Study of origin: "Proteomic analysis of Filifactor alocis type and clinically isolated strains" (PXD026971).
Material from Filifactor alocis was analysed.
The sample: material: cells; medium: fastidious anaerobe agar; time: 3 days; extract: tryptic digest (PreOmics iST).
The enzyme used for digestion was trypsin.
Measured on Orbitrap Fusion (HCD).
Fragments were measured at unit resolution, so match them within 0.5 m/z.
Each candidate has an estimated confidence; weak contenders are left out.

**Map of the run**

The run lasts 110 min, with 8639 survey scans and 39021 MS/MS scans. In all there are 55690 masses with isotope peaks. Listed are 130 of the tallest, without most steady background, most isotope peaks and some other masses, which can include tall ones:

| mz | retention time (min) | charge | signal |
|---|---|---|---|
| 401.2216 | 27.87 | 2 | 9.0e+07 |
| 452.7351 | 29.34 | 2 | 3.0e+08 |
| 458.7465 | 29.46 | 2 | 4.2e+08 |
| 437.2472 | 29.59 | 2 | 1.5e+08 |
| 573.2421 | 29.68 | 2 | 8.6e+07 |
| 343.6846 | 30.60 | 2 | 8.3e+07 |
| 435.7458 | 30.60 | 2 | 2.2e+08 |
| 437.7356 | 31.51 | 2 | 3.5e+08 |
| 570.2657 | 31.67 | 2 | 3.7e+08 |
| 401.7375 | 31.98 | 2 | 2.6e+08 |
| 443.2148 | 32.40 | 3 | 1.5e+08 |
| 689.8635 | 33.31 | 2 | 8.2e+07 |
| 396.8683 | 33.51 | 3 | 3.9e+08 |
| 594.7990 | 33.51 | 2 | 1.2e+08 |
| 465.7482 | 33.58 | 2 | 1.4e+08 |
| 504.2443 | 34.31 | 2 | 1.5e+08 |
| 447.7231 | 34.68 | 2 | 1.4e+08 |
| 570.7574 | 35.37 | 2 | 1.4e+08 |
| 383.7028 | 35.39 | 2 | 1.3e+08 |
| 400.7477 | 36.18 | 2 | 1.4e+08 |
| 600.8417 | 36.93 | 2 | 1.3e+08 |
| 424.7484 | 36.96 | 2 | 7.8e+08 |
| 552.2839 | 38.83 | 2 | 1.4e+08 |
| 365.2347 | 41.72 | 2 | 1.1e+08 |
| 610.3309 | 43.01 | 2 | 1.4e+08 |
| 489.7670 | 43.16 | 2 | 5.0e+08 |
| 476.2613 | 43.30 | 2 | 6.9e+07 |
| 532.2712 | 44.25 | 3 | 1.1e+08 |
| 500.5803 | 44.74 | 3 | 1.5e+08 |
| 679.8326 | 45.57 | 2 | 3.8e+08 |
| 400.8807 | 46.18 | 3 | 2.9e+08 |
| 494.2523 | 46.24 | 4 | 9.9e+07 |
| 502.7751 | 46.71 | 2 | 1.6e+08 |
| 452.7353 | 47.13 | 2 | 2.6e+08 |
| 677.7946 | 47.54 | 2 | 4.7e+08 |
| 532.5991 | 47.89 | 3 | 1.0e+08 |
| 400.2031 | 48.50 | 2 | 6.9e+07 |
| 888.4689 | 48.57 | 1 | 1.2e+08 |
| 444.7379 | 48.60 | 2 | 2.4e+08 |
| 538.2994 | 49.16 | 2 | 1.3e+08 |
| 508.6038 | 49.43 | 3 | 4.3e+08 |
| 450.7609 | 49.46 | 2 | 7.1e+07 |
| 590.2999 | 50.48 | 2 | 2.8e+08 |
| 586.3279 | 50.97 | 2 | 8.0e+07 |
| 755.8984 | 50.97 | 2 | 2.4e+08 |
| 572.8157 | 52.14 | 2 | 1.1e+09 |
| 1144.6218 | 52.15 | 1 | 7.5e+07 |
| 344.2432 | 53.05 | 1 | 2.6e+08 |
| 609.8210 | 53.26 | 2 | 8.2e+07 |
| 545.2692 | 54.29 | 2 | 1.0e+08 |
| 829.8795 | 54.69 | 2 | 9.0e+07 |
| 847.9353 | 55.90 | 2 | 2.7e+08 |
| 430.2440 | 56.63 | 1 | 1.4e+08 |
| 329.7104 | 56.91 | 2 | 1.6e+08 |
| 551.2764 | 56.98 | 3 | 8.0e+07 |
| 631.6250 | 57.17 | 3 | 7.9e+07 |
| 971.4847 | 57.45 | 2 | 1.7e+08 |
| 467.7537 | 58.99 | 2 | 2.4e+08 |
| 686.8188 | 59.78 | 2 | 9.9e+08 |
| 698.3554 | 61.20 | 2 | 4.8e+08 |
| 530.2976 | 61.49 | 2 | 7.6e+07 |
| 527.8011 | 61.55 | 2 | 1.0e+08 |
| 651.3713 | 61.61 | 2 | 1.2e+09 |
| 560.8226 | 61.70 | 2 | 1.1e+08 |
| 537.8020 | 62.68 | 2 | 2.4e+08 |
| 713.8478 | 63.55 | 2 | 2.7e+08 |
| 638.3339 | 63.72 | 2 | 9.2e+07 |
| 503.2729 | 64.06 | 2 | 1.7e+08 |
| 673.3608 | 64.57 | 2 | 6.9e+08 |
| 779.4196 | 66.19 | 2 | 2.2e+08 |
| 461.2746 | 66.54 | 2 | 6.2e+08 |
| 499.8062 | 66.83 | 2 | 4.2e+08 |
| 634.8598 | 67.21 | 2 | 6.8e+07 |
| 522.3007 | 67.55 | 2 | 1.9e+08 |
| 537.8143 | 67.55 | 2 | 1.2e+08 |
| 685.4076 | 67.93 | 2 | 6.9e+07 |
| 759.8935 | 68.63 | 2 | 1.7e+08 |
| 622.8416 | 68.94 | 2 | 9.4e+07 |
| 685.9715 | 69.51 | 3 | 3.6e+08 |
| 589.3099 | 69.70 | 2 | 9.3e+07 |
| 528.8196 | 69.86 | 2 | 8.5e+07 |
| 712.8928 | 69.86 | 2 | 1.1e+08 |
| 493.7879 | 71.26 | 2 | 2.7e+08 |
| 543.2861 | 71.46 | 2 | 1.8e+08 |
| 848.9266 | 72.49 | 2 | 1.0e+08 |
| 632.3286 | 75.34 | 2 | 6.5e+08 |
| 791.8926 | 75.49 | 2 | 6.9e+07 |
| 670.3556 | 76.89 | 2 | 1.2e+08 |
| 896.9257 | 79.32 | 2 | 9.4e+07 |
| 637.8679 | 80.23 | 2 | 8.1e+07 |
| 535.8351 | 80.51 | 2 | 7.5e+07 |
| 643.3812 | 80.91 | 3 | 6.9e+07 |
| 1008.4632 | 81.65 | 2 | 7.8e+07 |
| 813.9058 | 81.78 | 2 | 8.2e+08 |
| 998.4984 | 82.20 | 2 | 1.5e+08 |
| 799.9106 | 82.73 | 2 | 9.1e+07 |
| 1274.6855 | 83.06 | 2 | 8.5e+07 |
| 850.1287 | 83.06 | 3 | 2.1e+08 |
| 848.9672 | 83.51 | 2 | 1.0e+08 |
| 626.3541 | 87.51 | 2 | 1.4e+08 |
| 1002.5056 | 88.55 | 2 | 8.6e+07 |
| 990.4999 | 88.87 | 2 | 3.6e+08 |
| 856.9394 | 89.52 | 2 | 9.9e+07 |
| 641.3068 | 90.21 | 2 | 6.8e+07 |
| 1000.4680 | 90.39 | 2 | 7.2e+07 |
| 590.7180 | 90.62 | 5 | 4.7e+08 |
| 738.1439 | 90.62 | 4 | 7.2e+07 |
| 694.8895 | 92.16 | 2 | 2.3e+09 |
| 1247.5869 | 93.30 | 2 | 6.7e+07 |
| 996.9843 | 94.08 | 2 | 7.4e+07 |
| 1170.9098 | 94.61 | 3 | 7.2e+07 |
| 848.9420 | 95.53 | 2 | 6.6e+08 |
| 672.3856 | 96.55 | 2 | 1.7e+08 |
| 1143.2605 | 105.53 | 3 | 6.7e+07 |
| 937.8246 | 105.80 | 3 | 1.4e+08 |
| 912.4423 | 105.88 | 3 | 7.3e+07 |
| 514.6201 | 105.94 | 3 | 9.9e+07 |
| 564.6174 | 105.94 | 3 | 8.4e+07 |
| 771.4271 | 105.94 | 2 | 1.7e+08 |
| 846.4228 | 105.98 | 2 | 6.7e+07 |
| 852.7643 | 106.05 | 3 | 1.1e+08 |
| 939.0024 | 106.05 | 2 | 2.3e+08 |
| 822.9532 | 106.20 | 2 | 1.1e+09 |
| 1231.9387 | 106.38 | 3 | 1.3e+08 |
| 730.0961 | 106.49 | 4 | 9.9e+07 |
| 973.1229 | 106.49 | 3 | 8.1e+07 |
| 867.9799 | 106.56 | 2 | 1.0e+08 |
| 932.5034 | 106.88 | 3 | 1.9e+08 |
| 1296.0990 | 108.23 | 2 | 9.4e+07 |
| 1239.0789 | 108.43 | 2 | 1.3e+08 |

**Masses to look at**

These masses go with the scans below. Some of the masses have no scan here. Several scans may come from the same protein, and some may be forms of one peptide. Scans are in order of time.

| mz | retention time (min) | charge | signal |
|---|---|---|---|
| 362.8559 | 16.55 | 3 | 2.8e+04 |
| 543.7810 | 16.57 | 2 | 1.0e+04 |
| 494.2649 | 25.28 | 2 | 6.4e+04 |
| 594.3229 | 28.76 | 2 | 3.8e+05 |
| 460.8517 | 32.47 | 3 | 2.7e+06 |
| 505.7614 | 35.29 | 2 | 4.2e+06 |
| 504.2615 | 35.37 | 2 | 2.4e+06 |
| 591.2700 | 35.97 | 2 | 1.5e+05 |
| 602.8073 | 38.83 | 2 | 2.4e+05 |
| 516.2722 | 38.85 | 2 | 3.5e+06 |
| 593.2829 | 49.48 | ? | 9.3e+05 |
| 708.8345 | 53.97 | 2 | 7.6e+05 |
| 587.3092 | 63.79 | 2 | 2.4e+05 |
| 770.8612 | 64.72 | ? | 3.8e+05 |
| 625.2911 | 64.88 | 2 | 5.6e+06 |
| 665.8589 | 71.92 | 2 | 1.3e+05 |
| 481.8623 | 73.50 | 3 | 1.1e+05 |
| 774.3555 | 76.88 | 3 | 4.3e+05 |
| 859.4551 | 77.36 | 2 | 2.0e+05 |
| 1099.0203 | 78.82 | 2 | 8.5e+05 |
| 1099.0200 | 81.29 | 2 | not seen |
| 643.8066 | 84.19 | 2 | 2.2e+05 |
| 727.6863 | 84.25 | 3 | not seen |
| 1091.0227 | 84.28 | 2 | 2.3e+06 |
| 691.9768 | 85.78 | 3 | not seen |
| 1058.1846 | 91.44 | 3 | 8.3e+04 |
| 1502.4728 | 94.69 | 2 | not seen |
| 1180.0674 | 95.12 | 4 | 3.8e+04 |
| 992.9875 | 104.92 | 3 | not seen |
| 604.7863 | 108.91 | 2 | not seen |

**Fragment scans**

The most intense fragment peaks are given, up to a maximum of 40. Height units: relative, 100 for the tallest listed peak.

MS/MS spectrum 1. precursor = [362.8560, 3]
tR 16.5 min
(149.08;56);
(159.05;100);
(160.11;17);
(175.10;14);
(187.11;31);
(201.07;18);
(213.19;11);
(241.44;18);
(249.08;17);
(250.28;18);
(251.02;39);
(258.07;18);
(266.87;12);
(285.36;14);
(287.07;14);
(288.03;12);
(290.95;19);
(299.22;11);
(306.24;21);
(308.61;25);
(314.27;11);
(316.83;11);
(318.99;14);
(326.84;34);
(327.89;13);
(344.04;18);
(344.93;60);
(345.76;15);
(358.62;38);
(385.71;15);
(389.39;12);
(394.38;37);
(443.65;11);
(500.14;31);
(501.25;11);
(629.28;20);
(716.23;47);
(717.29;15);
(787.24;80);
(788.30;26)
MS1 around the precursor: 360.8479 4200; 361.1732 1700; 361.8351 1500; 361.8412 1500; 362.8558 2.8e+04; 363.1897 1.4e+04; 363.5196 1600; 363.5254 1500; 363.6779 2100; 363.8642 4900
Call: LSVASEHSTR
Conf.: fairly high, 90%
Protein: Nuclease SbcCD subunit C (HMPREF0389_00983, D6GQK8)
Peak assignments:
(149.08;56) <none>;
(159.05;100) <none>;
(160.11;17) <none>;
(175.10;14) <y1>;
(187.11;31) <none>;
(201.07;18) <b2>;
(213.19;11) <none>;
(241.44;18) <none>;
(249.08;17) <none>;
(250.28;18) <none>;
(251.02;39) <none>;
(258.07;18) <y2-H2O>;
(266.87;12) <none>;
(285.36;14) <none>;
(287.07;14) <none>;
(288.03;12) <none>;
(290.95;19) <none>;
(299.22;11) <none>;
(306.24;21) <y5-H2O²⁺>;
(308.61;25) <none>;
(314.27;11) <none>;
(316.83;11) <none>;
(318.99;14) <none>;
(326.84;34) <none>;
(327.89;13) <none>;
(344.04;18) <none>;
(344.93;60) <none>;
(345.76;15) <none>;
(358.62;38) <y6²⁺>;
(385.71;15) <none>;
(389.39;12) <none>;
(394.38;37) <y7²⁺>;
(443.65;11) <y8²⁺>;
(500.14;31) <y4>;
(501.25;11) <y4 13C>;
(629.28;20) <y5>;
(716.23;47) <y6>;
(717.29;15) <y6 13C>;
(787.24;80) <y7>;
(788.30;26) <y7 13C>

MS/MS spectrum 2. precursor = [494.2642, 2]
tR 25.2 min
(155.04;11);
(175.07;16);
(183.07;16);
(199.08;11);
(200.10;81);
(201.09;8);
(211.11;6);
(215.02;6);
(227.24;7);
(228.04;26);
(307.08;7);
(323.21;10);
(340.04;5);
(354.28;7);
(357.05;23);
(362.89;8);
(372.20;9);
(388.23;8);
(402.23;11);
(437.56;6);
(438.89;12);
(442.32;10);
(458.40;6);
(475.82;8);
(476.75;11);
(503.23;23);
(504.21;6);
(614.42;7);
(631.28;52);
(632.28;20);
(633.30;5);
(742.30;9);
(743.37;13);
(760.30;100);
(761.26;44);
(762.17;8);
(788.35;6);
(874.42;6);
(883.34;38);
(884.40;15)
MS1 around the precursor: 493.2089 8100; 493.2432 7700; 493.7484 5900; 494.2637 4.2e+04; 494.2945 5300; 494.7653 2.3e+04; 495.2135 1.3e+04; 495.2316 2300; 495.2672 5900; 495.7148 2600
Call: NLEQTQVR
Conf.: high, 99%
Protein: Nuclease SbcCD subunit C (HMPREF0389_00983, D6GQK8)
Peak assignments:
(155.04;11) <none>;
(175.07;16) <y1>;
(183.07;16) <none>;
(199.08;11) <none>;
(200.10;81) <a2>;
(201.09;8) <none>;
(211.11;6) <b2-NH3>;
(215.02;6) <none>;
(227.24;7) <none>;
(228.04;26) <b2>;
(307.08;7) <y5-H2O²⁺>;
(323.21;10) <none>;
(340.04;5) <b3-NH3>;
(354.28;7) <none>;
(357.05;23) <b3>;
(362.89;8) <none>;
(372.20;9) <none>;
(388.23;8) <none>;
(402.23;11) <y3>;
(437.56;6) <none>;
(438.89;12) <none>;
(442.32;10) <none>;
(458.40;6) <none>;
(475.82;8) <none>;
(476.75;11) <none>;
(503.23;23) <y4>;
(504.21;6) <y4 13C>;
(614.42;7) <none>;
(631.28;52) <y5>;
(632.28;20) <y5 13C>;
(633.30;5) <none>;
(742.30;9) <y6-H2O>;
(743.37;13) <y6-NH3>;
(760.30;100) <y6>;
(761.26;44) <y6 13C>;
(762.17;8) <none>;
(788.35;6) <none>;
(874.42;6) <none>;
(883.34;38) <none>;
(884.40;15) <none>

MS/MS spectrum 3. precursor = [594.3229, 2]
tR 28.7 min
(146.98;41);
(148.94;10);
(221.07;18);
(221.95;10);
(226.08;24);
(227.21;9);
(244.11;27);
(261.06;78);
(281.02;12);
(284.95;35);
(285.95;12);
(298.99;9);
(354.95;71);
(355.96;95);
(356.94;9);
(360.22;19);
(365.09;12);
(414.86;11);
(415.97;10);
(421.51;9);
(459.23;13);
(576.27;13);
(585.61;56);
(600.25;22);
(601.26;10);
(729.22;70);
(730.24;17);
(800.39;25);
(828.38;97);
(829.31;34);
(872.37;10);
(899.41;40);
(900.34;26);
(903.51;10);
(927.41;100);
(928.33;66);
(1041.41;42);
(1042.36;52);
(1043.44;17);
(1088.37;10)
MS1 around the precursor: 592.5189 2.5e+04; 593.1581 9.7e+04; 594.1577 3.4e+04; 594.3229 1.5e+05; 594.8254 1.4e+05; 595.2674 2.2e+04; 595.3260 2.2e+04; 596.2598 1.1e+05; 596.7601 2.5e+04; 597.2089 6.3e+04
Call: RSNLEEVVNK
Conf.: high, 99%
Protein: Multifunctional fusion protein (secD, E8RKA1)
Peak assignments:
(146.98;41) <y1>;
(148.94;10) <none>;
(221.07;18) <none>;
(221.95;10) <none>;
(226.08;24) <b2-H2O>;
(227.21;9) <none>;
(244.11;27) <b2>;
(261.06;78) <y2>;
(281.02;12) <none>;
(284.95;35) <none>;
(285.95;12) <none>;
(298.99;9) <none>;
(354.95;71) <none>;
(355.96;95) <none>;
(356.94;9) <none>;
(360.22;19) <y3>;
(365.09;12) <b6²⁺>;
(414.86;11) <b7²⁺>;
(415.97;10) <none>;
(421.51;9) <none>;
(459.23;13) <y4>;
(576.27;13) <none>;
(585.61;56) <prec-H2O²⁺>;
(600.25;22) <b5>;
(601.26;10) <b5 13C>;
(729.22;70) <b6>;
(730.24;17) <b6 13C>;
(800.39;25) <a7>;
(828.38;97) <b7>;
(829.31;34) <b7 13C>;
(872.37;10) <none>;
(899.41;40) <none>;
(900.34;26) <none>;
(903.51;10) <none>;
(927.41;100) <b8>;
(928.33;66) <b8 13C>;
(1041.41;42) <b9>;
(1042.36;52) <none>;
(1043.44;17) <none>;
(1088.37;10) <none>

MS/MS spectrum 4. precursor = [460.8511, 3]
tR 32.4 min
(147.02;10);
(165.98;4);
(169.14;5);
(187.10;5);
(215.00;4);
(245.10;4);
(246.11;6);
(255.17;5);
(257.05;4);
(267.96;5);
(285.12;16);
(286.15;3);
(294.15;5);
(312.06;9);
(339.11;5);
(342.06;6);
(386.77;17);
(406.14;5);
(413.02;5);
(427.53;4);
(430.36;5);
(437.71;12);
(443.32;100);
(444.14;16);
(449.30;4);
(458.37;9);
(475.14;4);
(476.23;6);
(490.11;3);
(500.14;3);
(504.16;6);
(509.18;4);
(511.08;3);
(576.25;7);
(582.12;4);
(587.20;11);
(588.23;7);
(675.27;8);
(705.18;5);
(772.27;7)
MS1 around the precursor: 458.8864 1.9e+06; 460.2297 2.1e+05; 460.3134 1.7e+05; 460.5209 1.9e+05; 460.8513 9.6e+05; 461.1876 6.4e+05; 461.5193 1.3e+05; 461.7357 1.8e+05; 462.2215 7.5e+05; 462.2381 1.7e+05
Call: none found

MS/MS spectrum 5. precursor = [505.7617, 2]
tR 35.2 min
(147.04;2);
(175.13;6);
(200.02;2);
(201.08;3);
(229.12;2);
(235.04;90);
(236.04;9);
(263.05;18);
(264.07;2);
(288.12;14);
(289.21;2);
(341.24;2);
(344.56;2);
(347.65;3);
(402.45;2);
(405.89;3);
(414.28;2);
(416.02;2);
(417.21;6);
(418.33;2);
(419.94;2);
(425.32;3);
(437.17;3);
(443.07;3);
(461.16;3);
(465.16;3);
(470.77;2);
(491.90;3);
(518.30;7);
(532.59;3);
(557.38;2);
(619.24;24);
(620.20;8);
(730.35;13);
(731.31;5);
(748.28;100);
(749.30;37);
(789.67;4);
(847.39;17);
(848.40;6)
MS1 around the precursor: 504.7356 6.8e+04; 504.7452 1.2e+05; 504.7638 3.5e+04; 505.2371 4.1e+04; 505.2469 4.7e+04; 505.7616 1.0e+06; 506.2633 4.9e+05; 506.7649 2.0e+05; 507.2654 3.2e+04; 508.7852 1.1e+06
Call: YVETTEIR
Conf.: high, 99%
Protein: Multifunctional fusion protein (secD, E8RKA1)
Peak assignments:
(147.04;2) <none>;
(175.13;6) <y1>;
(200.02;2) <none>;
(201.08;3) <none>;
(229.12;2) <none>;
(235.04;90) <a2>;
(236.04;9) <none>;
(263.05;18) <b2>;
(264.07;2) <none>;
(288.12;14) <y2>;
(289.21;2) <none>;
(341.24;2) <none>;
(344.56;2) <none>;
(347.65;3) <none>;
(402.45;2) <none>;
(405.89;3) <none>;
(414.28;2) <none>;
(416.02;2) <none>;
(417.21;6) <y3>;
(418.33;2) <y3 13C>;
(419.94;2) <none>;
(425.32;3) <none>;
(437.17;3) <none>;
(443.07;3) <none>;
(461.16;3) <none>;
(465.16;3) <a4>;
(470.77;2) <none>;
(491.90;3) <none>;
(518.30;7) <y4>;
(532.59;3) <none>;
(557.38;2) <none>;
(619.24;24) <y5>;
(620.20;8) <y5 13C>;
(730.35;13) <y6-H2O>;
(731.31;5) <none>;
(748.28;100) <y6>;
(749.30;37) <y6 13C>;
(789.67;4) <none>;
(847.39;17) <y7>;
(848.40;6) <y7 13C>

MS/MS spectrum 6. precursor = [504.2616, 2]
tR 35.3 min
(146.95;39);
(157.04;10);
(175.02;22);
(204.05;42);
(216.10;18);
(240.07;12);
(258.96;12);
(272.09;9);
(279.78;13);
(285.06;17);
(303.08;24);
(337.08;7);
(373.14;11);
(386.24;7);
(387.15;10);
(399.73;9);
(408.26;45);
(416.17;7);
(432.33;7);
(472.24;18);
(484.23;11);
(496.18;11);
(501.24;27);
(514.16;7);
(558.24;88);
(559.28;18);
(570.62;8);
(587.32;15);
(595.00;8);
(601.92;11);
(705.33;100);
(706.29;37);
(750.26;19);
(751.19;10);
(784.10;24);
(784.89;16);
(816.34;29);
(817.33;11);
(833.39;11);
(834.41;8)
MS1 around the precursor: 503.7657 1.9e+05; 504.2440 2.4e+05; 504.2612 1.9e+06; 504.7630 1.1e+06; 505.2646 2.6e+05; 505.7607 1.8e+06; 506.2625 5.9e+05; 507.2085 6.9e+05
Call: SSQFGPTVGK
Conf.: high, 99%
Protein: Multifunctional fusion protein (secD, E8RKA1)
Peak assignments:
(146.95;39) <y1 or a2>;
(157.04;10) <b2-H2O>;
(175.02;22) <b2>;
(204.05;42) <y2>;
(216.10;18) <none>;
(240.07;12) <none>;
(258.96;12) <none>;
(272.09;9) <none>;
(279.78;13) <y6²⁺>;
(285.06;17) <b3-H2O>;
(303.08;24) <b3 or y3>;
(337.08;7) <none>;
(373.14;11) <none>;
(386.24;7) <y4-H2O>;
(387.15;10) <y4-NH3>;
(399.73;9) <none>;
(408.26;45) <y8-H2O²⁺>;
(416.17;7) <none>;
(432.33;7) <none>;
(472.24;18) <none>;
(484.23;11) <y5-NH3>;
(496.18;11) <none>;
(501.24;27) <y5>;
(514.16;7) <none>;
(558.24;88) <y6>;
(559.28;18) <y6 13C>;
(570.62;8) <none>;
(587.32;15) <none>;
(595.00;8) <none>;
(601.92;11) <none>;
(705.33;100) <y7>;
(706.29;37) <y7 13C>;
(750.26;19) <none>;
(751.19;10) <none>;
(784.10;24) <none>;
(784.89;16) <none>;
(816.34;29) <y8-NH3>;
(817.33;11) <y8-NH3 13C>;
(833.39;11) <y8>;
(834.41;8) <y8 13C>

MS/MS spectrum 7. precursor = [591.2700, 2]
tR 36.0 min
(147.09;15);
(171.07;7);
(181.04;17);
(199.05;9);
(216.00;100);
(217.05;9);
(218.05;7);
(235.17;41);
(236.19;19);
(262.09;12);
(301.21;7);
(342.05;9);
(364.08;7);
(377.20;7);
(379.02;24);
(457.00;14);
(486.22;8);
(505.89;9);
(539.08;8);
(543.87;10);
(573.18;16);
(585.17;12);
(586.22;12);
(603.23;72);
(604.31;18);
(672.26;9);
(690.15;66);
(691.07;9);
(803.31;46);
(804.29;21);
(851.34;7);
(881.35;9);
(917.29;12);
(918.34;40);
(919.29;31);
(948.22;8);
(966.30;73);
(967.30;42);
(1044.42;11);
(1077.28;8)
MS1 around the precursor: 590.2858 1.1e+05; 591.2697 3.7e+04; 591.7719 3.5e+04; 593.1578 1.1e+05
Call: SQYLSPEDDK
Conf.: high, 99%
Protein: Nuclease SbcCD subunit C (HMPREF0389_00983, D6GQK8)
Peak assignments:
(147.09;15) <y1>;
(171.07;7) <none>;
(181.04;17) <none>;
(199.05;9) <b2-NH3>;
(216.00;100) <b2>;
(217.05;9) <none>;
(218.05;7) <none>;
(235.17;41) <none>;
(236.19;19) <none>;
(262.09;12) <y2>;
(301.21;7) <none>;
(342.05;9) <none>;
(364.08;7) <none>;
(377.20;7) <y3>;
(379.02;24) <b3>;
(457.00;14) <none>;
(486.22;8) <none>;
(505.89;9) <none>;
(539.08;8) <none>;
(543.87;10) <none>;
(573.18;16) <none>;
(585.17;12) <y5-H2O>;
(586.22;12) <y5-NH3>;
(603.23;72) <y5>;
(604.31;18) <y5 13C>;
(672.26;9) <y6-H2O>;
(690.15;66) <y6>;
(691.07;9) <y6 13C>;
(803.31;46) <y7>;
(804.29;21) <y7 13C>;
(851.34;7) <none>;
(881.35;9) <none>;
(917.29;12) <none>;
(918.34;40) <none>;
(919.29;31) <none>;
(948.22;8) <y8-H2O>;
(966.30;73) <y8>;
(967.30;42) <y8 13C>;
(1044.42;11) <none>;
(1077.28;8) <none>

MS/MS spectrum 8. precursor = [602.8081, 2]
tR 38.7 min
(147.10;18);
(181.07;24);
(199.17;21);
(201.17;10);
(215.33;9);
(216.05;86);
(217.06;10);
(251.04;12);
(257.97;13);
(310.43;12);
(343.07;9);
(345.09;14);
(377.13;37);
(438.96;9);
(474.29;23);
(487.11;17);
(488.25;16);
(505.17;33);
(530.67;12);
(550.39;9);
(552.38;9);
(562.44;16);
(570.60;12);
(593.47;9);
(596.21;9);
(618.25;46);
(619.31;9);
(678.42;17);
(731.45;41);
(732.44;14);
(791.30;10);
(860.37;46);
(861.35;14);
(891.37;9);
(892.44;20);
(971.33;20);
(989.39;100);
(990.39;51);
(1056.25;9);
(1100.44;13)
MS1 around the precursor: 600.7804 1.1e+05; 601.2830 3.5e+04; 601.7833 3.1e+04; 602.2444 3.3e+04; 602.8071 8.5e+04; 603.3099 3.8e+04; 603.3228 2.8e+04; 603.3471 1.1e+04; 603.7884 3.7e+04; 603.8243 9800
Call: SQEELLQTEK
Conf.: high, 99%
Protein: Nuclease SbcCD subunit C (HMPREF0389_00983, D6GQK8)
Peak assignments:
(147.10;18) <y1>;
(181.07;24) <none>;
(199.17;21) <none>;
(201.17;10) <none>;
(215.33;9) <none>;
(216.05;86) <b2>;
(217.06;10) <none>;
(251.04;12) <none>;
(257.97;13) <none>;
(310.43;12) <none>;
(343.07;9) <none>;
(345.09;14) <b3>;
(377.13;37) <y3>;
(438.96;9) <none>;
(474.29;23) <none>;
(487.11;17) <none>;
(488.25;16) <none>;
(505.17;33) <y4>;
(530.67;12) <none>;
(550.39;9) <y9-H2O²⁺>;
(552.38;9) <none>;
(562.44;16) <none>;
(570.60;12) <none>;
(593.47;9) <none>;
(596.21;9) <none>;
(618.25;46) <y5>;
(619.31;9) <y5 13C>;
(678.42;17) <none>;
(731.45;41) <y6>;
(732.44;14) <y6 13C>;
(791.30;10) <none>;
(860.37;46) <y7>;
(861.35;14) <y7 13C>;
(891.37;9) <none>;
(892.44;20) <none>;
(971.33;20) <none>;
(989.39;100) <y8>;
(990.39;51) <y8 13C>;
(1056.25;9) <none>;
(1100.44;13) <y9-NH3>

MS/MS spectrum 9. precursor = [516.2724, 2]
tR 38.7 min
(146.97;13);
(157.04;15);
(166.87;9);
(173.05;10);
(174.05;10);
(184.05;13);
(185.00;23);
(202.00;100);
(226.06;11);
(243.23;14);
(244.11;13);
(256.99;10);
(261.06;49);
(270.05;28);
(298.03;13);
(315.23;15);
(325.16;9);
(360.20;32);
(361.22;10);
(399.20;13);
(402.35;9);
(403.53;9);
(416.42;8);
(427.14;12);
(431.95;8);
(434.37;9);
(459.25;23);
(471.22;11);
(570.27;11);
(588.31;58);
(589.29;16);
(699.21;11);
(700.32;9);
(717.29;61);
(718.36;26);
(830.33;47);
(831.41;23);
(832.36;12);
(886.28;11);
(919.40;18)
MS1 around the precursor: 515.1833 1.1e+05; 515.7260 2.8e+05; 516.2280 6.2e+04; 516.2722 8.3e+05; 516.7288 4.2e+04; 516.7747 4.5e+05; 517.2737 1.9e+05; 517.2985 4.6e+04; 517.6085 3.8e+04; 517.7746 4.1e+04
Compared with scan 3, this peptide measures about 156.10 Da lighter. Shared peaks include that scan's y1, y2, y3 and y4.
Call: SNLEEVVNK
Conf.: high, 99%
Protein: Multifunctional fusion protein (secD, E8RKA1)
Peak assignments:
(146.97;13) <y1>;
(157.04;15) <none>;
(166.87;9) <none>;
(173.05;10) <none>;
(174.05;10) <none>;
(184.05;13) <b2-H2O>;
(185.00;23) <b2-NH3>;
(202.00;100) <b2>;
(226.06;11) <none>;
(243.23;14) <none>;
(244.11;13) <none>;
(256.99;10) <none>;
(261.06;49) <y2>;
(270.05;28) <none>;
(298.03;13) <b3-NH3>;
(315.23;15) <b3>;
(325.16;9) <none>;
(360.20;32) <y3>;
(361.22;10) <y3 13C>;
(399.20;13) <none>;
(402.35;9) <none>;
(403.53;9) <none>;
(416.42;8) <none>;
(427.14;12) <b4-NH3>;
(431.95;8) <none>;
(434.37;9) <none>;
(459.25;23) <y4>;
(471.22;11) <none>;
(570.27;11) <y5-H2O>;
(588.31;58) <y5>;
(589.29;16) <y5 13C>;
(699.21;11) <none>;
(700.32;9) <none>;
(717.29;61) <y6>;
(718.36;26) <y6 13C>;
(830.33;47) <y7>;
(831.41;23) <y7 13C>;
(832.36;12) <none>;
(886.28;11) <none>;
(919.40;18) <none>

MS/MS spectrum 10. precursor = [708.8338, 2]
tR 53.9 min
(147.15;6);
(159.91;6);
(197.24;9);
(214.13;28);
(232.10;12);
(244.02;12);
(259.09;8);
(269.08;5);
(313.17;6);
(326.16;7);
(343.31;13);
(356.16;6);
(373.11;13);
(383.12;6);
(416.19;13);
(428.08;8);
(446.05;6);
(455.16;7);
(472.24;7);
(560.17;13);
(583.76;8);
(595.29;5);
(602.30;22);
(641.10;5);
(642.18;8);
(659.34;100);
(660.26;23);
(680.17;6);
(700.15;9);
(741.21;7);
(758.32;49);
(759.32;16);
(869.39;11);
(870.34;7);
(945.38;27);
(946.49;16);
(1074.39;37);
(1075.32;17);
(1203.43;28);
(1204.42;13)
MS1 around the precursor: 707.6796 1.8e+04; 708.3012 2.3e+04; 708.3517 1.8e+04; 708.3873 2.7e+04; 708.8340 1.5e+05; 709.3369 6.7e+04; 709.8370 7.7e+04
Call: no confident match

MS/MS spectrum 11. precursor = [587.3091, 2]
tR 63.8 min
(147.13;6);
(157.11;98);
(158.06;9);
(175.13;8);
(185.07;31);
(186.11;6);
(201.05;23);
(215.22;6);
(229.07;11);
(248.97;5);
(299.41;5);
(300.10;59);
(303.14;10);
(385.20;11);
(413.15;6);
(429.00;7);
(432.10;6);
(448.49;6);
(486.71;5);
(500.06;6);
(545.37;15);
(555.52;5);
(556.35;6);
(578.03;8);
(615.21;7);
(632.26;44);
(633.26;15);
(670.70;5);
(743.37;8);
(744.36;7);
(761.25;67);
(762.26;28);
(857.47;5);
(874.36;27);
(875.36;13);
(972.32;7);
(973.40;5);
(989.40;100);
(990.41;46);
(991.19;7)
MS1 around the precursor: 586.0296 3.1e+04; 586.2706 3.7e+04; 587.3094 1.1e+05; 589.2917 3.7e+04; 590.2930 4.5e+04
Call: AIDIESLEQR
Conf.: high, 99%
Protein: Integral membrane protein (HMPREF0389_00599, D6GPH9)
Peak assignments:
(147.13;6) <none>;
(157.11;98) <a2>;
(158.06;9) <none>;
(175.13;8) <y1>;
(185.07;31) <b2>;
(186.11;6) <none>;
(201.05;23) <none>;
(215.22;6) <none>;
(229.07;11) <none>;
(248.97;5) <none>;
(299.41;5) <none>;
(300.10;59) <b3>;
(303.14;10) <y2>;
(385.20;11) <a4>;
(413.15;6) <b4>;
(429.00;7) <none>;
(432.10;6) <y3>;
(448.49;6) <none>;
(486.71;5) <none>;
(500.06;6) <none>;
(545.37;15) <y4>;
(555.52;5) <none>;
(556.35;6) <none>;
(578.03;8) <none>;
(615.21;7) <y5-NH3>;
(632.26;44) <y5>;
(633.26;15) <y5 13C>;
(670.70;5) <none>;
(743.37;8) <y6-H2O>;
(744.36;7) <none>;
(761.25;67) <y6>;
(762.26;28) <y6 13C>;
(857.47;5) <y7-NH3>;
(874.36;27) <y7>;
(875.36;13) <y7 13C>;
(972.32;7) <y8-NH3>;
(973.40;5) <y8-NH3 13C>;
(989.40;100) <y8>;
(990.41;46) <y8 13C>;
(991.19;7) <none>

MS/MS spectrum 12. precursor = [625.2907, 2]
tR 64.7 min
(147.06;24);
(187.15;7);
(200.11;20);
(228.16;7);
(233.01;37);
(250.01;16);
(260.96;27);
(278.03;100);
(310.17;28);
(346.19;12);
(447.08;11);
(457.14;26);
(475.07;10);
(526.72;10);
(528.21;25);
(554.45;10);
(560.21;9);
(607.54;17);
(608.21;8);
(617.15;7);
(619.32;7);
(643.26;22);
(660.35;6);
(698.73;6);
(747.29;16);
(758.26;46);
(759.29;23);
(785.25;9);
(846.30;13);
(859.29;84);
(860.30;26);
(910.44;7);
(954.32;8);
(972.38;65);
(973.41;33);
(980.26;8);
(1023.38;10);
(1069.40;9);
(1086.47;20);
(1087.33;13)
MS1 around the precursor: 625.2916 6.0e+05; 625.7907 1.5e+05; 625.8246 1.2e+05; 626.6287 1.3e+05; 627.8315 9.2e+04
Call: YNLTDDAFYK
Conf.: high, 99%
Protein: Multifunctional fusion protein (secD, E8RKA1)
Peak assignments:
(147.06;24) <y1>;
(187.15;7) <none>;
(200.11;20) <none>;
(228.16;7) <none>;
(233.01;37) <none>;
(250.01;16) <a2>;
(260.96;27) <b2-NH3>;
(278.03;100) <b2>;
(310.17;28) <y2>;
(346.19;12) <none>;
(447.08;11) <none>;
(457.14;26) <y3>;
(475.07;10) <b4-NH3>;
(526.72;10) <none>;
(528.21;25) <y4>;
(554.45;10) <none>;
(560.21;9) <none>;
(607.54;17) <none>;
(608.21;8) <none>;
(617.15;7) <none>;
(619.32;7) <none>;
(643.26;22) <y5>;
(660.35;6) <none>;
(698.73;6) <none>;
(747.29;16) <none>;
(758.26;46) <y6>;
(759.29;23) <y6 13C>;
(785.25;9) <none>;
(846.30;13) <none>;
(859.29;84) <y7>;
(860.30;26) <y7 13C>;
(910.44;7) <none>;
(954.32;8) <y8-H2O>;
(972.38;65) <y8>;
(973.41;33) <y8 13C>;
(980.26;8) <none>;
(1023.38;10) <none>;
(1069.40;9) <y9-NH3>;
(1086.47;20) <y9>;
(1087.33;13) <y9 13C>

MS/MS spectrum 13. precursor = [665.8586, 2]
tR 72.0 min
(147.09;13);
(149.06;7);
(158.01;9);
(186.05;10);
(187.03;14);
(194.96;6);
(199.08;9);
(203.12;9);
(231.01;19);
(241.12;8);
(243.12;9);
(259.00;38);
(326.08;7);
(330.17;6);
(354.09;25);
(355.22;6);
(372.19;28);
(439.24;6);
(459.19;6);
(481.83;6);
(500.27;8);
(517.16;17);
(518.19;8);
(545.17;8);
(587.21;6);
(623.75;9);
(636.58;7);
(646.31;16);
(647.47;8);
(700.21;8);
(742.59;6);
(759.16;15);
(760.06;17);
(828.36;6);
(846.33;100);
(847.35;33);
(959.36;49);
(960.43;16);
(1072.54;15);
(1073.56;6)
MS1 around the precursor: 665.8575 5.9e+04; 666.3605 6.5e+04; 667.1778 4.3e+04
Call: EEIISLEEQLK
Conf.: high, 99%
Protein: Nuclease SbcCD subunit C (HMPREF0389_00983, D6GQK8)
Peak assignments:
(147.09;13) <y1>;
(149.06;7) <none>;
(158.01;9) <none>;
(186.05;10) <none>;
(187.03;14) <none>;
(194.96;6) <none>;
(199.08;9) <none>;
(203.12;9) <none>;
(231.01;19) <a2>;
(241.12;8) <b2-H2O>;
(243.12;9) <y2-NH3>;
(259.00;38) <b2>;
(326.08;7) <none>;
(330.17;6) <none>;
(354.09;25) <b3-H2O>;
(355.22;6) <b3-H2O 13C>;
(372.19;28) <b3>;
(439.24;6) <none>;
(459.19;6) <none>;
(481.83;6) <none>;
(500.27;8) <y4-NH3>;
(517.16;17) <y4>;
(518.19;8) <y4 13C>;
(545.17;8) <none>;
(587.21;6) <none>;
(623.75;9) <none>;
(636.58;7) <none>;
(646.31;16) <y5>;
(647.47;8) <y5 13C>;
(700.21;8) <none>;
(742.59;6) <none>;
(759.16;15) <y6>;
(760.06;17) <none>;
(828.36;6) <y7-H2O>;
(846.33;100) <y7>;
(847.35;33) <y7 13C>;
(959.36;49) <y8>;
(960.43;16) <y8 13C>;
(1072.54;15) <y9>;
(1073.56;6) <y9 13C>

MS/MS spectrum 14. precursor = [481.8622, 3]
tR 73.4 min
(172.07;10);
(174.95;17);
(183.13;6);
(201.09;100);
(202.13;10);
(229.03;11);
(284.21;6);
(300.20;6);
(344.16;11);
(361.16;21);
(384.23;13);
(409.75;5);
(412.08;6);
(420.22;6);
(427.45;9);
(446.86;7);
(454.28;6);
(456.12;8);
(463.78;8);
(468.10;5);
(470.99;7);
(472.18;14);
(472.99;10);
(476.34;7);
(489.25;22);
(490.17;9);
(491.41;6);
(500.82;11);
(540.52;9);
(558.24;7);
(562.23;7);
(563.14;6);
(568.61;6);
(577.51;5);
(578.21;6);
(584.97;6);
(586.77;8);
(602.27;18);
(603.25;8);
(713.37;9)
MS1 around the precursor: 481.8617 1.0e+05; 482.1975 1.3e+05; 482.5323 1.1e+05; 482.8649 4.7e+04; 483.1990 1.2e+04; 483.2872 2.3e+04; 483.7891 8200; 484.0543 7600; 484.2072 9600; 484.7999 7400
Call: unassigned

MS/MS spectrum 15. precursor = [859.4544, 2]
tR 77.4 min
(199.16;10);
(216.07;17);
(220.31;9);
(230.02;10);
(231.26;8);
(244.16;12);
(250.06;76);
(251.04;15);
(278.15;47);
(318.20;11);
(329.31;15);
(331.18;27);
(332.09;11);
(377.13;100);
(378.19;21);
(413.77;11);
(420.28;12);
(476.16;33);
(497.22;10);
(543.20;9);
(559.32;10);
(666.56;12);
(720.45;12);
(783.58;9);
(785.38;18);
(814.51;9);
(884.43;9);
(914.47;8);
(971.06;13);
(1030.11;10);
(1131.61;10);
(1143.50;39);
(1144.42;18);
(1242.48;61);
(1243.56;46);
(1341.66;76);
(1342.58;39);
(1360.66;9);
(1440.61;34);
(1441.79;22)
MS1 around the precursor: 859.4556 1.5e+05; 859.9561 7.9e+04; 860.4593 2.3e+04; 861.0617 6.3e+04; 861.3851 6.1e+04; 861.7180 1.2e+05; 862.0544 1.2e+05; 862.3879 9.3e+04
Call: NYVVVNDELLEVSPK
Conf.: high, 99%
Protein: Uncharacterized protein (HMPREF0389_00613, D6GPJ2)
Peak assignments:
(199.16;10) <none>;
(216.07;17) <none>;
(220.31;9) <none>;
(230.02;10) <none>;
(231.26;8) <none>;
(244.16;12) <y2>;
(250.06;76) <a2>;
(251.04;15) <none>;
(278.15;47) <b2>;
(318.20;11) <none>;
(329.31;15) <none>;
(331.18;27) <y3>;
(332.09;11) <none>;
(377.13;100) <b3>;
(378.19;21) <b3 13C>;
(413.77;11) <none>;
(420.28;12) <none>;
(476.16;33) <b4>;
(497.22;10) <none>;
(543.20;9) <none>;
(559.32;10) <y5>;
(666.56;12) <none>;
(720.45;12) <none>;
(783.58;9) <none>;
(785.38;18) <y7>;
(814.51;9) <none>;
(884.43;9) <none>;
(914.47;8) <y8>;
(971.06;13) <none>;
(1030.11;10) <none>;
(1131.61;10) <none>;
(1143.50;39) <y10>;
(1144.42;18) <y10 13C>;
(1242.48;61) <y11>;
(1243.56;46) <y11 13C>;
(1341.66;76) <y12>;
(1342.58;39) <y12 13C>;
(1360.66;9) <none>;
(1440.61;34) <y13>;
(1441.79;22) <y13 13C>

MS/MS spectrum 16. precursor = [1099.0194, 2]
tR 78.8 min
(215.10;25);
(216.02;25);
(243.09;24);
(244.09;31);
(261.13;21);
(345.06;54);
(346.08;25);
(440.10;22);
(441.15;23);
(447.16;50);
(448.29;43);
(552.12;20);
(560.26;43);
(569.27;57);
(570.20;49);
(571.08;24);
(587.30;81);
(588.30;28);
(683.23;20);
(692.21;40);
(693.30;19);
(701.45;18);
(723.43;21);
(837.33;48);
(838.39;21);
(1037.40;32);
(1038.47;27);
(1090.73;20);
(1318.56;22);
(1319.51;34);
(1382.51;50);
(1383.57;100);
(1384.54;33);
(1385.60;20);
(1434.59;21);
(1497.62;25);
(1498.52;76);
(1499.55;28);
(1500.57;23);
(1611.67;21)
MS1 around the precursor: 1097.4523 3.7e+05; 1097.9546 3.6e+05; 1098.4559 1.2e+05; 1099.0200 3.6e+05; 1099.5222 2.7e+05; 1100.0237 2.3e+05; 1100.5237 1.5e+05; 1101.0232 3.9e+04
Call: EITNEIDPTM[+15.9949]SINYLGENK
Conf.: high, 99%
Protein: Multifunctional fusion protein (secD, E8RKA1)
Peak assignments:
(215.10;25) <a2>;
(216.02;25) <none>;
(243.09;24) <b2>;
(244.09;31) <y2-NH3>;
(261.13;21) <y2>;
(345.06;54) <none>;
(346.08;25) <none>;
(440.10;22) <b4-H2O>;
(441.15;23) <b4-NH3>;
(447.16;50) <y4>;
(448.29;43) <none>;
(552.12;20) <none>;
(560.26;43) <y5>;
(569.27;57) <b5-H2O>;
(570.20;49) <none>;
(571.08;24) <none>;
(587.30;81) <b5>;
(588.30;28) <b5 13C>;
(683.23;20) <b6-NH3>;
(692.21;40) <y12²⁺>;
(693.30;19) <none>;
(701.45;18) <none>;
(723.43;21) <y6>;
(837.33;48) <y7>;
(838.39;21) <y7 13C>;
(1037.40;32) <y9>;
(1038.47;27) <none>;
(1090.73;20) <prec-NH3²⁺>;
(1318.56;22) <none>;
(1319.51;34) <none>;
(1382.51;50) <y12>;
(1383.57;100) <none>;
(1384.54;33) <none>;
(1385.60;20) <none>;
(1434.59;21) <none>;
(1497.62;25) <y13>;
(1498.52;76) <none>;
(1499.55;28) <none>;
(1500.57;23) <none>;
(1611.67;21) <none>

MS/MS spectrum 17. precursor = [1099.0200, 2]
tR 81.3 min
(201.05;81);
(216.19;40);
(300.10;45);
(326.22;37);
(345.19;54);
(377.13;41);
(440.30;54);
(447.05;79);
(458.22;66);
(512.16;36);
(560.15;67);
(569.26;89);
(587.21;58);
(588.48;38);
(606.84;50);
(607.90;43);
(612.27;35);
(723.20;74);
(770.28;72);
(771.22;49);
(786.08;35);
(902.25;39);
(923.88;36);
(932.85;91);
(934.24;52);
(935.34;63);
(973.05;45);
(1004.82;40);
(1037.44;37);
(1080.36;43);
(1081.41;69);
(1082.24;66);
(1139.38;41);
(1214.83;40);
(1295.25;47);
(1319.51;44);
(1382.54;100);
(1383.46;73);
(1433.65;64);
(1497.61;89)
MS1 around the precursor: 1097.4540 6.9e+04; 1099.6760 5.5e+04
The same precursor as scan 16, but 3 min later. Recurring here: scan 16's b5, y4, y5, y6, y9, y12 and y13.
Call: EITNEIDPTM[+15.9949]SINYLGENK
Conf.: fairly high, 90%
Protein: Multifunctional fusion protein (secD, E8RKA1)
Peak assignments:
(201.05;81) <none>;
(216.19;40) <none>;
(300.10;45) <none>;
(326.22;37) <none>;
(345.19;54) <none>;
(377.13;41) <none>;
(440.30;54) <none>;
(447.05;79) <y4>;
(458.22;66) <b4>;
(512.16;36) <none>;
(560.15;67) <y5>;
(569.26;89) <none>;
(587.21;58) <b5>;
(588.48;38) <none>;
(606.84;50) <none>;
(607.90;43) <none>;
(612.27;35) <none>;
(723.20;74) <y6>;
(770.28;72) <none>;
(771.22;49) <none>;
(786.08;35) <none>;
(902.25;39) <none>;
(923.88;36) <none>;
(932.85;91) <none>;
(934.24;52) <none>;
(935.34;63) <none>;
(973.05;45) <none>;
(1004.82;40) <none>;
(1037.44;37) <y9>;
(1080.36;43) <none>;
(1081.41;69) <none>;
(1082.24;66) <none>;
(1139.38;41) <none>;
(1214.83;40) <none>;
(1295.25;47) <none>;
(1319.51;44) <none>;
(1382.54;100) <y12>;
(1383.46;73) <y12 13C>;
(1433.65;64) <none>;
(1497.61;89) <y13>

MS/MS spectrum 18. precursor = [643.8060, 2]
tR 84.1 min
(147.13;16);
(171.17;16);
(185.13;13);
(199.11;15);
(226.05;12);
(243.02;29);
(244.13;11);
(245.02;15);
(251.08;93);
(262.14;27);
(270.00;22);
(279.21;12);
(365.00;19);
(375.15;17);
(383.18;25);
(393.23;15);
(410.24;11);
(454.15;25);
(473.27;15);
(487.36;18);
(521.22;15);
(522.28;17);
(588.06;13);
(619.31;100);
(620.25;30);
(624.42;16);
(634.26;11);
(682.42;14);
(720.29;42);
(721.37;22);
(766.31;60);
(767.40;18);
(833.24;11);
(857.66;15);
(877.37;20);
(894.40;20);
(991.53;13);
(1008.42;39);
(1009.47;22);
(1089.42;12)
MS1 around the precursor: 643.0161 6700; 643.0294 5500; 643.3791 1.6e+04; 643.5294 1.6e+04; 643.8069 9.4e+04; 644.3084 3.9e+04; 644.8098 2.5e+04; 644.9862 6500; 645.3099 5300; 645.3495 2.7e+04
Call: DYNQFPFLDK
Conf.: high, 99%
Protein: YycH protein (HMPREF0389_01212, D6GSX5)
Peak assignments:
(147.13;16) <y1>;
(171.17;16) <none>;
(185.13;13) <none>;
(199.11;15) <none>;
(226.05;12) <none>;
(243.02;29) <none>;
(244.13;11) <none>;
(245.02;15) <y2-NH3>;
(251.08;93) <a2>;
(262.14;27) <y2>;
(270.00;22) <none>;
(279.21;12) <none>;
(365.00;19) <a3>;
(375.15;17) <y3>;
(383.18;25) <none>;
(393.23;15) <b3>;
(410.24;11) <none>;
(454.15;25) <none>;
(473.27;15) <none>;
(487.36;18) <none>;
(521.22;15) <b4>;
(522.28;17) <y4>;
(588.06;13) <none>;
(619.31;100) <y5>;
(620.25;30) <y5 13C>;
(624.42;16) <none>;
(634.26;11) <none>;
(682.42;14) <none>;
(720.29;42) <none>;
(721.37;22) <none>;
(766.31;60) <y6>;
(767.40;18) <y6 13C>;
(833.24;11) <none>;
(857.66;15) <none>;
(877.37;20) <y7-NH3>;
(894.40;20) <y7>;
(991.53;13) <none>;
(1008.42;39) <y8>;
(1009.47;22) <y8 13C>;
(1089.42;12) <none>

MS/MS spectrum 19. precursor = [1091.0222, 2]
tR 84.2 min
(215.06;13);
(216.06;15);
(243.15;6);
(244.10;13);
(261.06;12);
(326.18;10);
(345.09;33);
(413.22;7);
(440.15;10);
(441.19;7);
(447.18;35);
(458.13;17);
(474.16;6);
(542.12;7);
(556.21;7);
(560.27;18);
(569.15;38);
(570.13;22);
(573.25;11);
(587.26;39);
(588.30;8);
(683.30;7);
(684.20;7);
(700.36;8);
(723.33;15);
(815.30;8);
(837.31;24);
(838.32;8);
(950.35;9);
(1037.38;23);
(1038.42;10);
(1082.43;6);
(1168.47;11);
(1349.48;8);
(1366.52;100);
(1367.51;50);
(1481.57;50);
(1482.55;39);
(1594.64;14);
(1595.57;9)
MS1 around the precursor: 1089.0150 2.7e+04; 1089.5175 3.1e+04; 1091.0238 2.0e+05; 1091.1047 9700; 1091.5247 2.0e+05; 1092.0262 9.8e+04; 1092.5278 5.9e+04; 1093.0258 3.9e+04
Relative to scan 16, the neutral mass is about 15.99 Da lighter. Shared peaks include that scan's b5, y2, y4, y5, y6, y7 and y9. Moved by the same mass, divided by the ion's charge: scan 16's y12 to 1366.52, y12²⁺ to 684.20, y13 to 1481.57.
Call: EITNEIDPTMSINYLGENK
Conf.: high, 99%
Protein: Multifunctional fusion protein (secD, E8RKA1)
Peak assignments:
(215.06;13) <a2>;
(216.06;15) <none>;
(243.15;6) <none>;
(244.10;13) <y2-NH3>;
(261.06;12) <y2>;
(326.18;10) <b3-H2O>;
(345.09;33) <none>;
(413.22;7) <none>;
(440.15;10) <b4-H2O>;
(441.19;7) <none>;
(447.18;35) <y4>;
(458.13;17) <b4>;
(474.16;6) <none>;
(542.12;7) <y5-H2O>;
(556.21;7) <none>;
(560.27;18) <y5>;
(569.15;38) <b5-H2O>;
(570.13;22) <none>;
(573.25;11) <none>;
(587.26;39) <b5>;
(588.30;8) <b5 13C>;
(683.30;7) <b6-NH3>;
(684.20;7) <y12²⁺>;
(700.36;8) <b6>;
(723.33;15) <y6>;
(815.30;8) <b7>;
(837.31;24) <y7>;
(838.32;8) <y7 13C>;
(950.35;9) <y8>;
(1037.38;23) <y9>;
(1038.42;10) <y9 13C>;
(1082.43;6) <none>;
(1168.47;11) <y10>;
(1349.48;8) <y12-NH3>;
(1366.52;100) <y12>;
(1367.51;50) <y12 13C>;
(1481.57;50) <y13>;
(1482.55;39) <y13 13C>;
(1594.64;14) <y14>;
(1595.57;9) <y14 13C>

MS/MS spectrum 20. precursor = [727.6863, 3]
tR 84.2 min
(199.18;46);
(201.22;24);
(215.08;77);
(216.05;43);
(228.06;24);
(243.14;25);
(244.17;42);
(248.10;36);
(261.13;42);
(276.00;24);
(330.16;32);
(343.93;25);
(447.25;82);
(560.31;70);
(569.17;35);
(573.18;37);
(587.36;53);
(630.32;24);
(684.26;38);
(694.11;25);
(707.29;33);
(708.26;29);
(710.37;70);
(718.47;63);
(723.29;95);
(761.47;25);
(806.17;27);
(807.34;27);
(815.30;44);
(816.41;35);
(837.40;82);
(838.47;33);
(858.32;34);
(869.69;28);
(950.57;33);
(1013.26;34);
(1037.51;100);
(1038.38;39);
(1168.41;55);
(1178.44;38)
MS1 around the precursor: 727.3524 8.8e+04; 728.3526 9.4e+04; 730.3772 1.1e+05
The same neutral mass as scan 19, at another charge and at about the same time. The peaks in common include that scan's y4, y5, y6, y7, y8, y9, y10 and y12²⁺.
Call: EITNEIDPTMSINYLGENK
Conf.: high, 99%
Protein: Multifunctional fusion protein (secD, E8RKA1)
Peak assignments:
(199.18;46) <none>;
(201.22;24) <none>;
(215.08;77) <a2>;
(216.05;43) <none>;
(228.06;24) <none>;
(243.14;25) <b2>;
(244.17;42) <none>;
(248.10;36) <none>;
(261.13;42) <y2>;
(276.00;24) <none>;
(330.16;32) <none>;
(343.93;25) <b3>;
(447.25;82) <y4>;
(560.31;70) <y5>;
(569.17;35) <none>;
(573.18;37) <b10²⁺>;
(587.36;53) <b5>;
(630.32;24) <none>;
(684.26;38) <y12²⁺>;
(694.11;25) <none>;
(707.29;33) <none>;
(708.26;29) <none>;
(710.37;70) <none>;
(718.47;63) <none>;
(723.29;95) <y6>;
(761.47;25) <none>;
(806.17;27) <none>;
(807.34;27) <none>;
(815.30;44) <b7>;
(816.41;35) <none>;
(837.40;82) <y7>;
(838.47;33) <y7 13C>;
(858.32;34) <none>;
(869.69;28) <none>;
(950.57;33) <y8>;
(1013.26;34) <b9>;
(1037.51;100) <y9>;
(1038.38;39) <y9 13C>;
(1168.41;55) <y10>;
(1178.44;38) <none>

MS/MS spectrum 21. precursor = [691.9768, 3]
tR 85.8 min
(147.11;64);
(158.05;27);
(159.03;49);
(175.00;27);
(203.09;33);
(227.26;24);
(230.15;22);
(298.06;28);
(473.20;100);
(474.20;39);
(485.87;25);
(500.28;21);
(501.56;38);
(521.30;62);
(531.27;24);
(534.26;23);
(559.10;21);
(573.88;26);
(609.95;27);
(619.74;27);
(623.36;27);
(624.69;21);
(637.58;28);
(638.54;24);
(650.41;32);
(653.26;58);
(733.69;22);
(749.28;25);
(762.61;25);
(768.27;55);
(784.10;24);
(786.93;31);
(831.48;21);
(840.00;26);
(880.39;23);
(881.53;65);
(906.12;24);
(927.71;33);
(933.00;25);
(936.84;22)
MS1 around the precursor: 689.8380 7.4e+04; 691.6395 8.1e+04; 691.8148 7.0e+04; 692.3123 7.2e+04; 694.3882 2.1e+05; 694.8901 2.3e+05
Call: no confident match

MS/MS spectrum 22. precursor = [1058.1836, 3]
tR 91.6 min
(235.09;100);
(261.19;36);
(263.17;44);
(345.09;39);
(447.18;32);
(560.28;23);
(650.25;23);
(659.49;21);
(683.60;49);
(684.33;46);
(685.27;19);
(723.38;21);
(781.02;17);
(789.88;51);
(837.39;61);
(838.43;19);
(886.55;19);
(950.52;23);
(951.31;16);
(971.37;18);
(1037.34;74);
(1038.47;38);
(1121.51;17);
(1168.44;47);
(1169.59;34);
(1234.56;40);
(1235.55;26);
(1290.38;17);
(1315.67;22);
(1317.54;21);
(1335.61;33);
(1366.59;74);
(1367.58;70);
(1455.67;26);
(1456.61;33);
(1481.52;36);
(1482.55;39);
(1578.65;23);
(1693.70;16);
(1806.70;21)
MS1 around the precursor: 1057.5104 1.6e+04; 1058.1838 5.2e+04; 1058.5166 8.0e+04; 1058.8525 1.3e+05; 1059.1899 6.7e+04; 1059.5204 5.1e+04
Against scan 20, the neutral mass is about 991.49 Da heavier. Shared peaks include scan 20's y2, y4, y5, y7, y8, y9 and y10. Shifted by that mass: scan 20's b2 to 1234.56 (b10 here), b3 to 1335.61 (b11 here), b5 to 1578.65 (b13 here), b7 to 1806.70 (b15 here).
Call: YVETTEIREITNEIDPTMSINYLGENK
Conf.: high, 99%
Protein: Multifunctional fusion protein (secD, E8RKA1)
Peak assignments:
(235.09;100) <a2>;
(261.19;36) <y2>;
(263.17;44) <b2>;
(345.09;39) <none>;
(447.18;32) <y4>;
(560.28;23) <y5>;
(650.25;23) <none>;
(659.49;21) <b11-H2O²⁺>;
(683.60;49) <none>;
(684.33;46) <none>;
(685.27;19) <none>;
(723.38;21) <y6 or b6>;
(781.02;17) <b13-H2O²⁺>;
(789.88;51) <b13²⁺>;
(837.39;61) <y7>;
(838.43;19) <y7 13C>;
(886.55;19) <none>;
(950.52;23) <y8>;
(951.31;16) <none>;
(971.37;18) <none>;
(1037.34;74) <y9>;
(1038.47;38) <y9 13C>;
(1121.51;17) <b9>;
(1168.44;47) <y10>;
(1169.59;34) <y10 13C>;
(1234.56;40) <b10>;
(1235.55;26) <b10 13C>;
(1290.38;17) <y22²⁺>;
(1315.67;22) <none>;
(1317.54;21) <b11-H2O>;
(1335.61;33) <b11>;
(1366.59;74) <y12>;
(1367.58;70) <y12 13C>;
(1455.67;26) <y25²⁺>;
(1456.61;33) <b25²⁺>;
(1481.52;36) <y13>;
(1482.55;39) <y13 13C>;
(1578.65;23) <b13>;
(1693.70;16) <none>;
(1806.70;21) <b15>

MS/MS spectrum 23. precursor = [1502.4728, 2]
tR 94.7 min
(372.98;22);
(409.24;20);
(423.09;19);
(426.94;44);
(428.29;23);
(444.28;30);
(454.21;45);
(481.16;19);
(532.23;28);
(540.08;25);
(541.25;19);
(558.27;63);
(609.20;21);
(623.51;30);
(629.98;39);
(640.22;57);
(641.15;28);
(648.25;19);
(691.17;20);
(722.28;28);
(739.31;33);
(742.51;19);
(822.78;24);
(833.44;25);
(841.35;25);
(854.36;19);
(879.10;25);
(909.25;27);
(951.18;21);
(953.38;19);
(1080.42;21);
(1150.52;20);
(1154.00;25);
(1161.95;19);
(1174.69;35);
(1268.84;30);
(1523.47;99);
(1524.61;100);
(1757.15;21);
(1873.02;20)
Call: no confident match

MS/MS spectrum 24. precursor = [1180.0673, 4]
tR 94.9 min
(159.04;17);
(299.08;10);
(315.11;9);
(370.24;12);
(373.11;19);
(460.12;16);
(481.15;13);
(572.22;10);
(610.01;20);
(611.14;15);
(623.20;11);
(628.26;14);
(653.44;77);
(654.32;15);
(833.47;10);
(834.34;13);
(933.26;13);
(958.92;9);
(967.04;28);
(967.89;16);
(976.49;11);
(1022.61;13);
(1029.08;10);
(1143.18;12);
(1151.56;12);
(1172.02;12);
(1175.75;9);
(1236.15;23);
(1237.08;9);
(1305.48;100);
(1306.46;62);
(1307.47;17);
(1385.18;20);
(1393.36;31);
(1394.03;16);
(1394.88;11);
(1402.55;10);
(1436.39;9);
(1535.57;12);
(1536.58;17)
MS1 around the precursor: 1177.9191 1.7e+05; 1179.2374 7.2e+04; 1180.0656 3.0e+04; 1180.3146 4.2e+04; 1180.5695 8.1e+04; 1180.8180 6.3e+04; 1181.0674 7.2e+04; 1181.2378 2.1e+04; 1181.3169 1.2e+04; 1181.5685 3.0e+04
Call: unidentified

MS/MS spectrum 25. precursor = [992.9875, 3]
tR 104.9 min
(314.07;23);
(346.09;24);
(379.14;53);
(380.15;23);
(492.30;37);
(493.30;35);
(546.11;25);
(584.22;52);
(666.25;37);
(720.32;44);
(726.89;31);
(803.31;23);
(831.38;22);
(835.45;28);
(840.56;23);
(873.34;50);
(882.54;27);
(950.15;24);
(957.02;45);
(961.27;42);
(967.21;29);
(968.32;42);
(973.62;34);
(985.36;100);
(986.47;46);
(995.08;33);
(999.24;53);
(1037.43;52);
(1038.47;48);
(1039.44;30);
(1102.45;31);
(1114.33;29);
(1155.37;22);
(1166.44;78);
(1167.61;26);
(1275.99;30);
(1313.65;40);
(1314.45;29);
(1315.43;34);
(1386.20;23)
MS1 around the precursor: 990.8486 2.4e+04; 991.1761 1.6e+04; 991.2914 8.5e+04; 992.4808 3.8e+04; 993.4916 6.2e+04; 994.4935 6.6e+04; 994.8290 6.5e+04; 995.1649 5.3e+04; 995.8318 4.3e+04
Call: no peptide assigned

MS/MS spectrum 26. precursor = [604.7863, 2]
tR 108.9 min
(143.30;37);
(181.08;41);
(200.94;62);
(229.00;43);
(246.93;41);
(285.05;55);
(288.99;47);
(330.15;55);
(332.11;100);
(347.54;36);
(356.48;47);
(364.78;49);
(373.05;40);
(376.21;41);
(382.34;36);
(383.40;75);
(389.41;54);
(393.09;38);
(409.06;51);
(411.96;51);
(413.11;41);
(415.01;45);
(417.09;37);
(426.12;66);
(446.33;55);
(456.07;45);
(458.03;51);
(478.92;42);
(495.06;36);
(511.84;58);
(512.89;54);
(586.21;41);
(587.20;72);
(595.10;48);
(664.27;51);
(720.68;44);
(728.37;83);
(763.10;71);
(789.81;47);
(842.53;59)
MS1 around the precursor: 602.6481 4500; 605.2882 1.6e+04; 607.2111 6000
Call: none found

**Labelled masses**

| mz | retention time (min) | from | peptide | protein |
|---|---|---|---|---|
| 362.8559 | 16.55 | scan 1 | LSVASEHSTR | Nuclease SbcCD subunit C (D6GQK8) |
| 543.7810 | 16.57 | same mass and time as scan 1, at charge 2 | LSVASEHSTR | Nuclease SbcCD subunit C (D6GQK8) |
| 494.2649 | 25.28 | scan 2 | NLEQTQVR | Nuclease SbcCD subunit C (D6GQK8) |
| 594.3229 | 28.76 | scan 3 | RSNLEEVVNK | secD |
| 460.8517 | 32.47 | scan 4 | unassigned | - |
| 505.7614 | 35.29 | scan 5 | YVETTEIR | secD |
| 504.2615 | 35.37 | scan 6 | SSQFGPTVGK | secD |
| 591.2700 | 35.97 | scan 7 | SQYLSPEDDK | Nuclease SbcCD subunit C (D6GQK8) |
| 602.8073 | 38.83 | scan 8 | SQEELLQTEK | Nuclease SbcCD subunit C (D6GQK8) |
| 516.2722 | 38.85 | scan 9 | SNLEEVVNK | secD |
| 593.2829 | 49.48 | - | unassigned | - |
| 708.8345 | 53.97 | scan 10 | unassigned | - |
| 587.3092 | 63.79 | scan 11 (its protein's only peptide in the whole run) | AIDIESLEQR | Integral membrane protein (D6GPH9) (rests on one peptide) |
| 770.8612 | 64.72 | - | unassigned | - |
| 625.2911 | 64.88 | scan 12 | YNLTDDAFYK | secD |
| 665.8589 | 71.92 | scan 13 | EEIISLEEQLK | Nuclease SbcCD subunit C (D6GQK8) |
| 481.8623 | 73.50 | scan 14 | unassigned | - |
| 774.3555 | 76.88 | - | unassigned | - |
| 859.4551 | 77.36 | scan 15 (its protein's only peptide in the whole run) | NYVVVNDELLEVSPK | Uncharacterized protein (D6GPJ2) (rests on one peptide) |
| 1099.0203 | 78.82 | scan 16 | EITNEIDPTM[+15.9949]SINYLGENK | secD |
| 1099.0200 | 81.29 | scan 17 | EITNEIDPTM[+15.9949]SINYLGENK | secD |
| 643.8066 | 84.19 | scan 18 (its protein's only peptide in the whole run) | DYNQFPFLDK | YycH protein (D6GSX5) (rests on one peptide) |
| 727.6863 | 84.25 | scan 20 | EITNEIDPTMSINYLGENK | secD |
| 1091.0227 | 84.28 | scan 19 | EITNEIDPTMSINYLGENK | secD |
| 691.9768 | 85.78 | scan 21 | unassigned | - |
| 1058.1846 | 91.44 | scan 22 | YVETTEIREITNEIDPTMSINYLGENK | secD |
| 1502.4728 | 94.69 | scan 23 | unassigned | - |
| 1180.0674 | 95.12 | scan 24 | unassigned | - |
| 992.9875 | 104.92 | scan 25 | unassigned | - |
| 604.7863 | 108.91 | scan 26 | unassigned | - |

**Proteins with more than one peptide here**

- Scans 1, 2, 7, 8 and 13: 5 peptides of Nuclease SbcCD subunit C (HMPREF0389_00983, D6GQK8). These scans cover residues 69-78, 440-449, 545-555, 619-626 and 665-674 of its 1043 residues.
- Scans 3, 5, 6, 9, 12, 16, 17, 19, 20 and 22: 7 peptides of Multifunctional fusion protein (secD, E8RKA1). These scans cover residues 476-502, 529-548 and 637-646 of its 713 residues.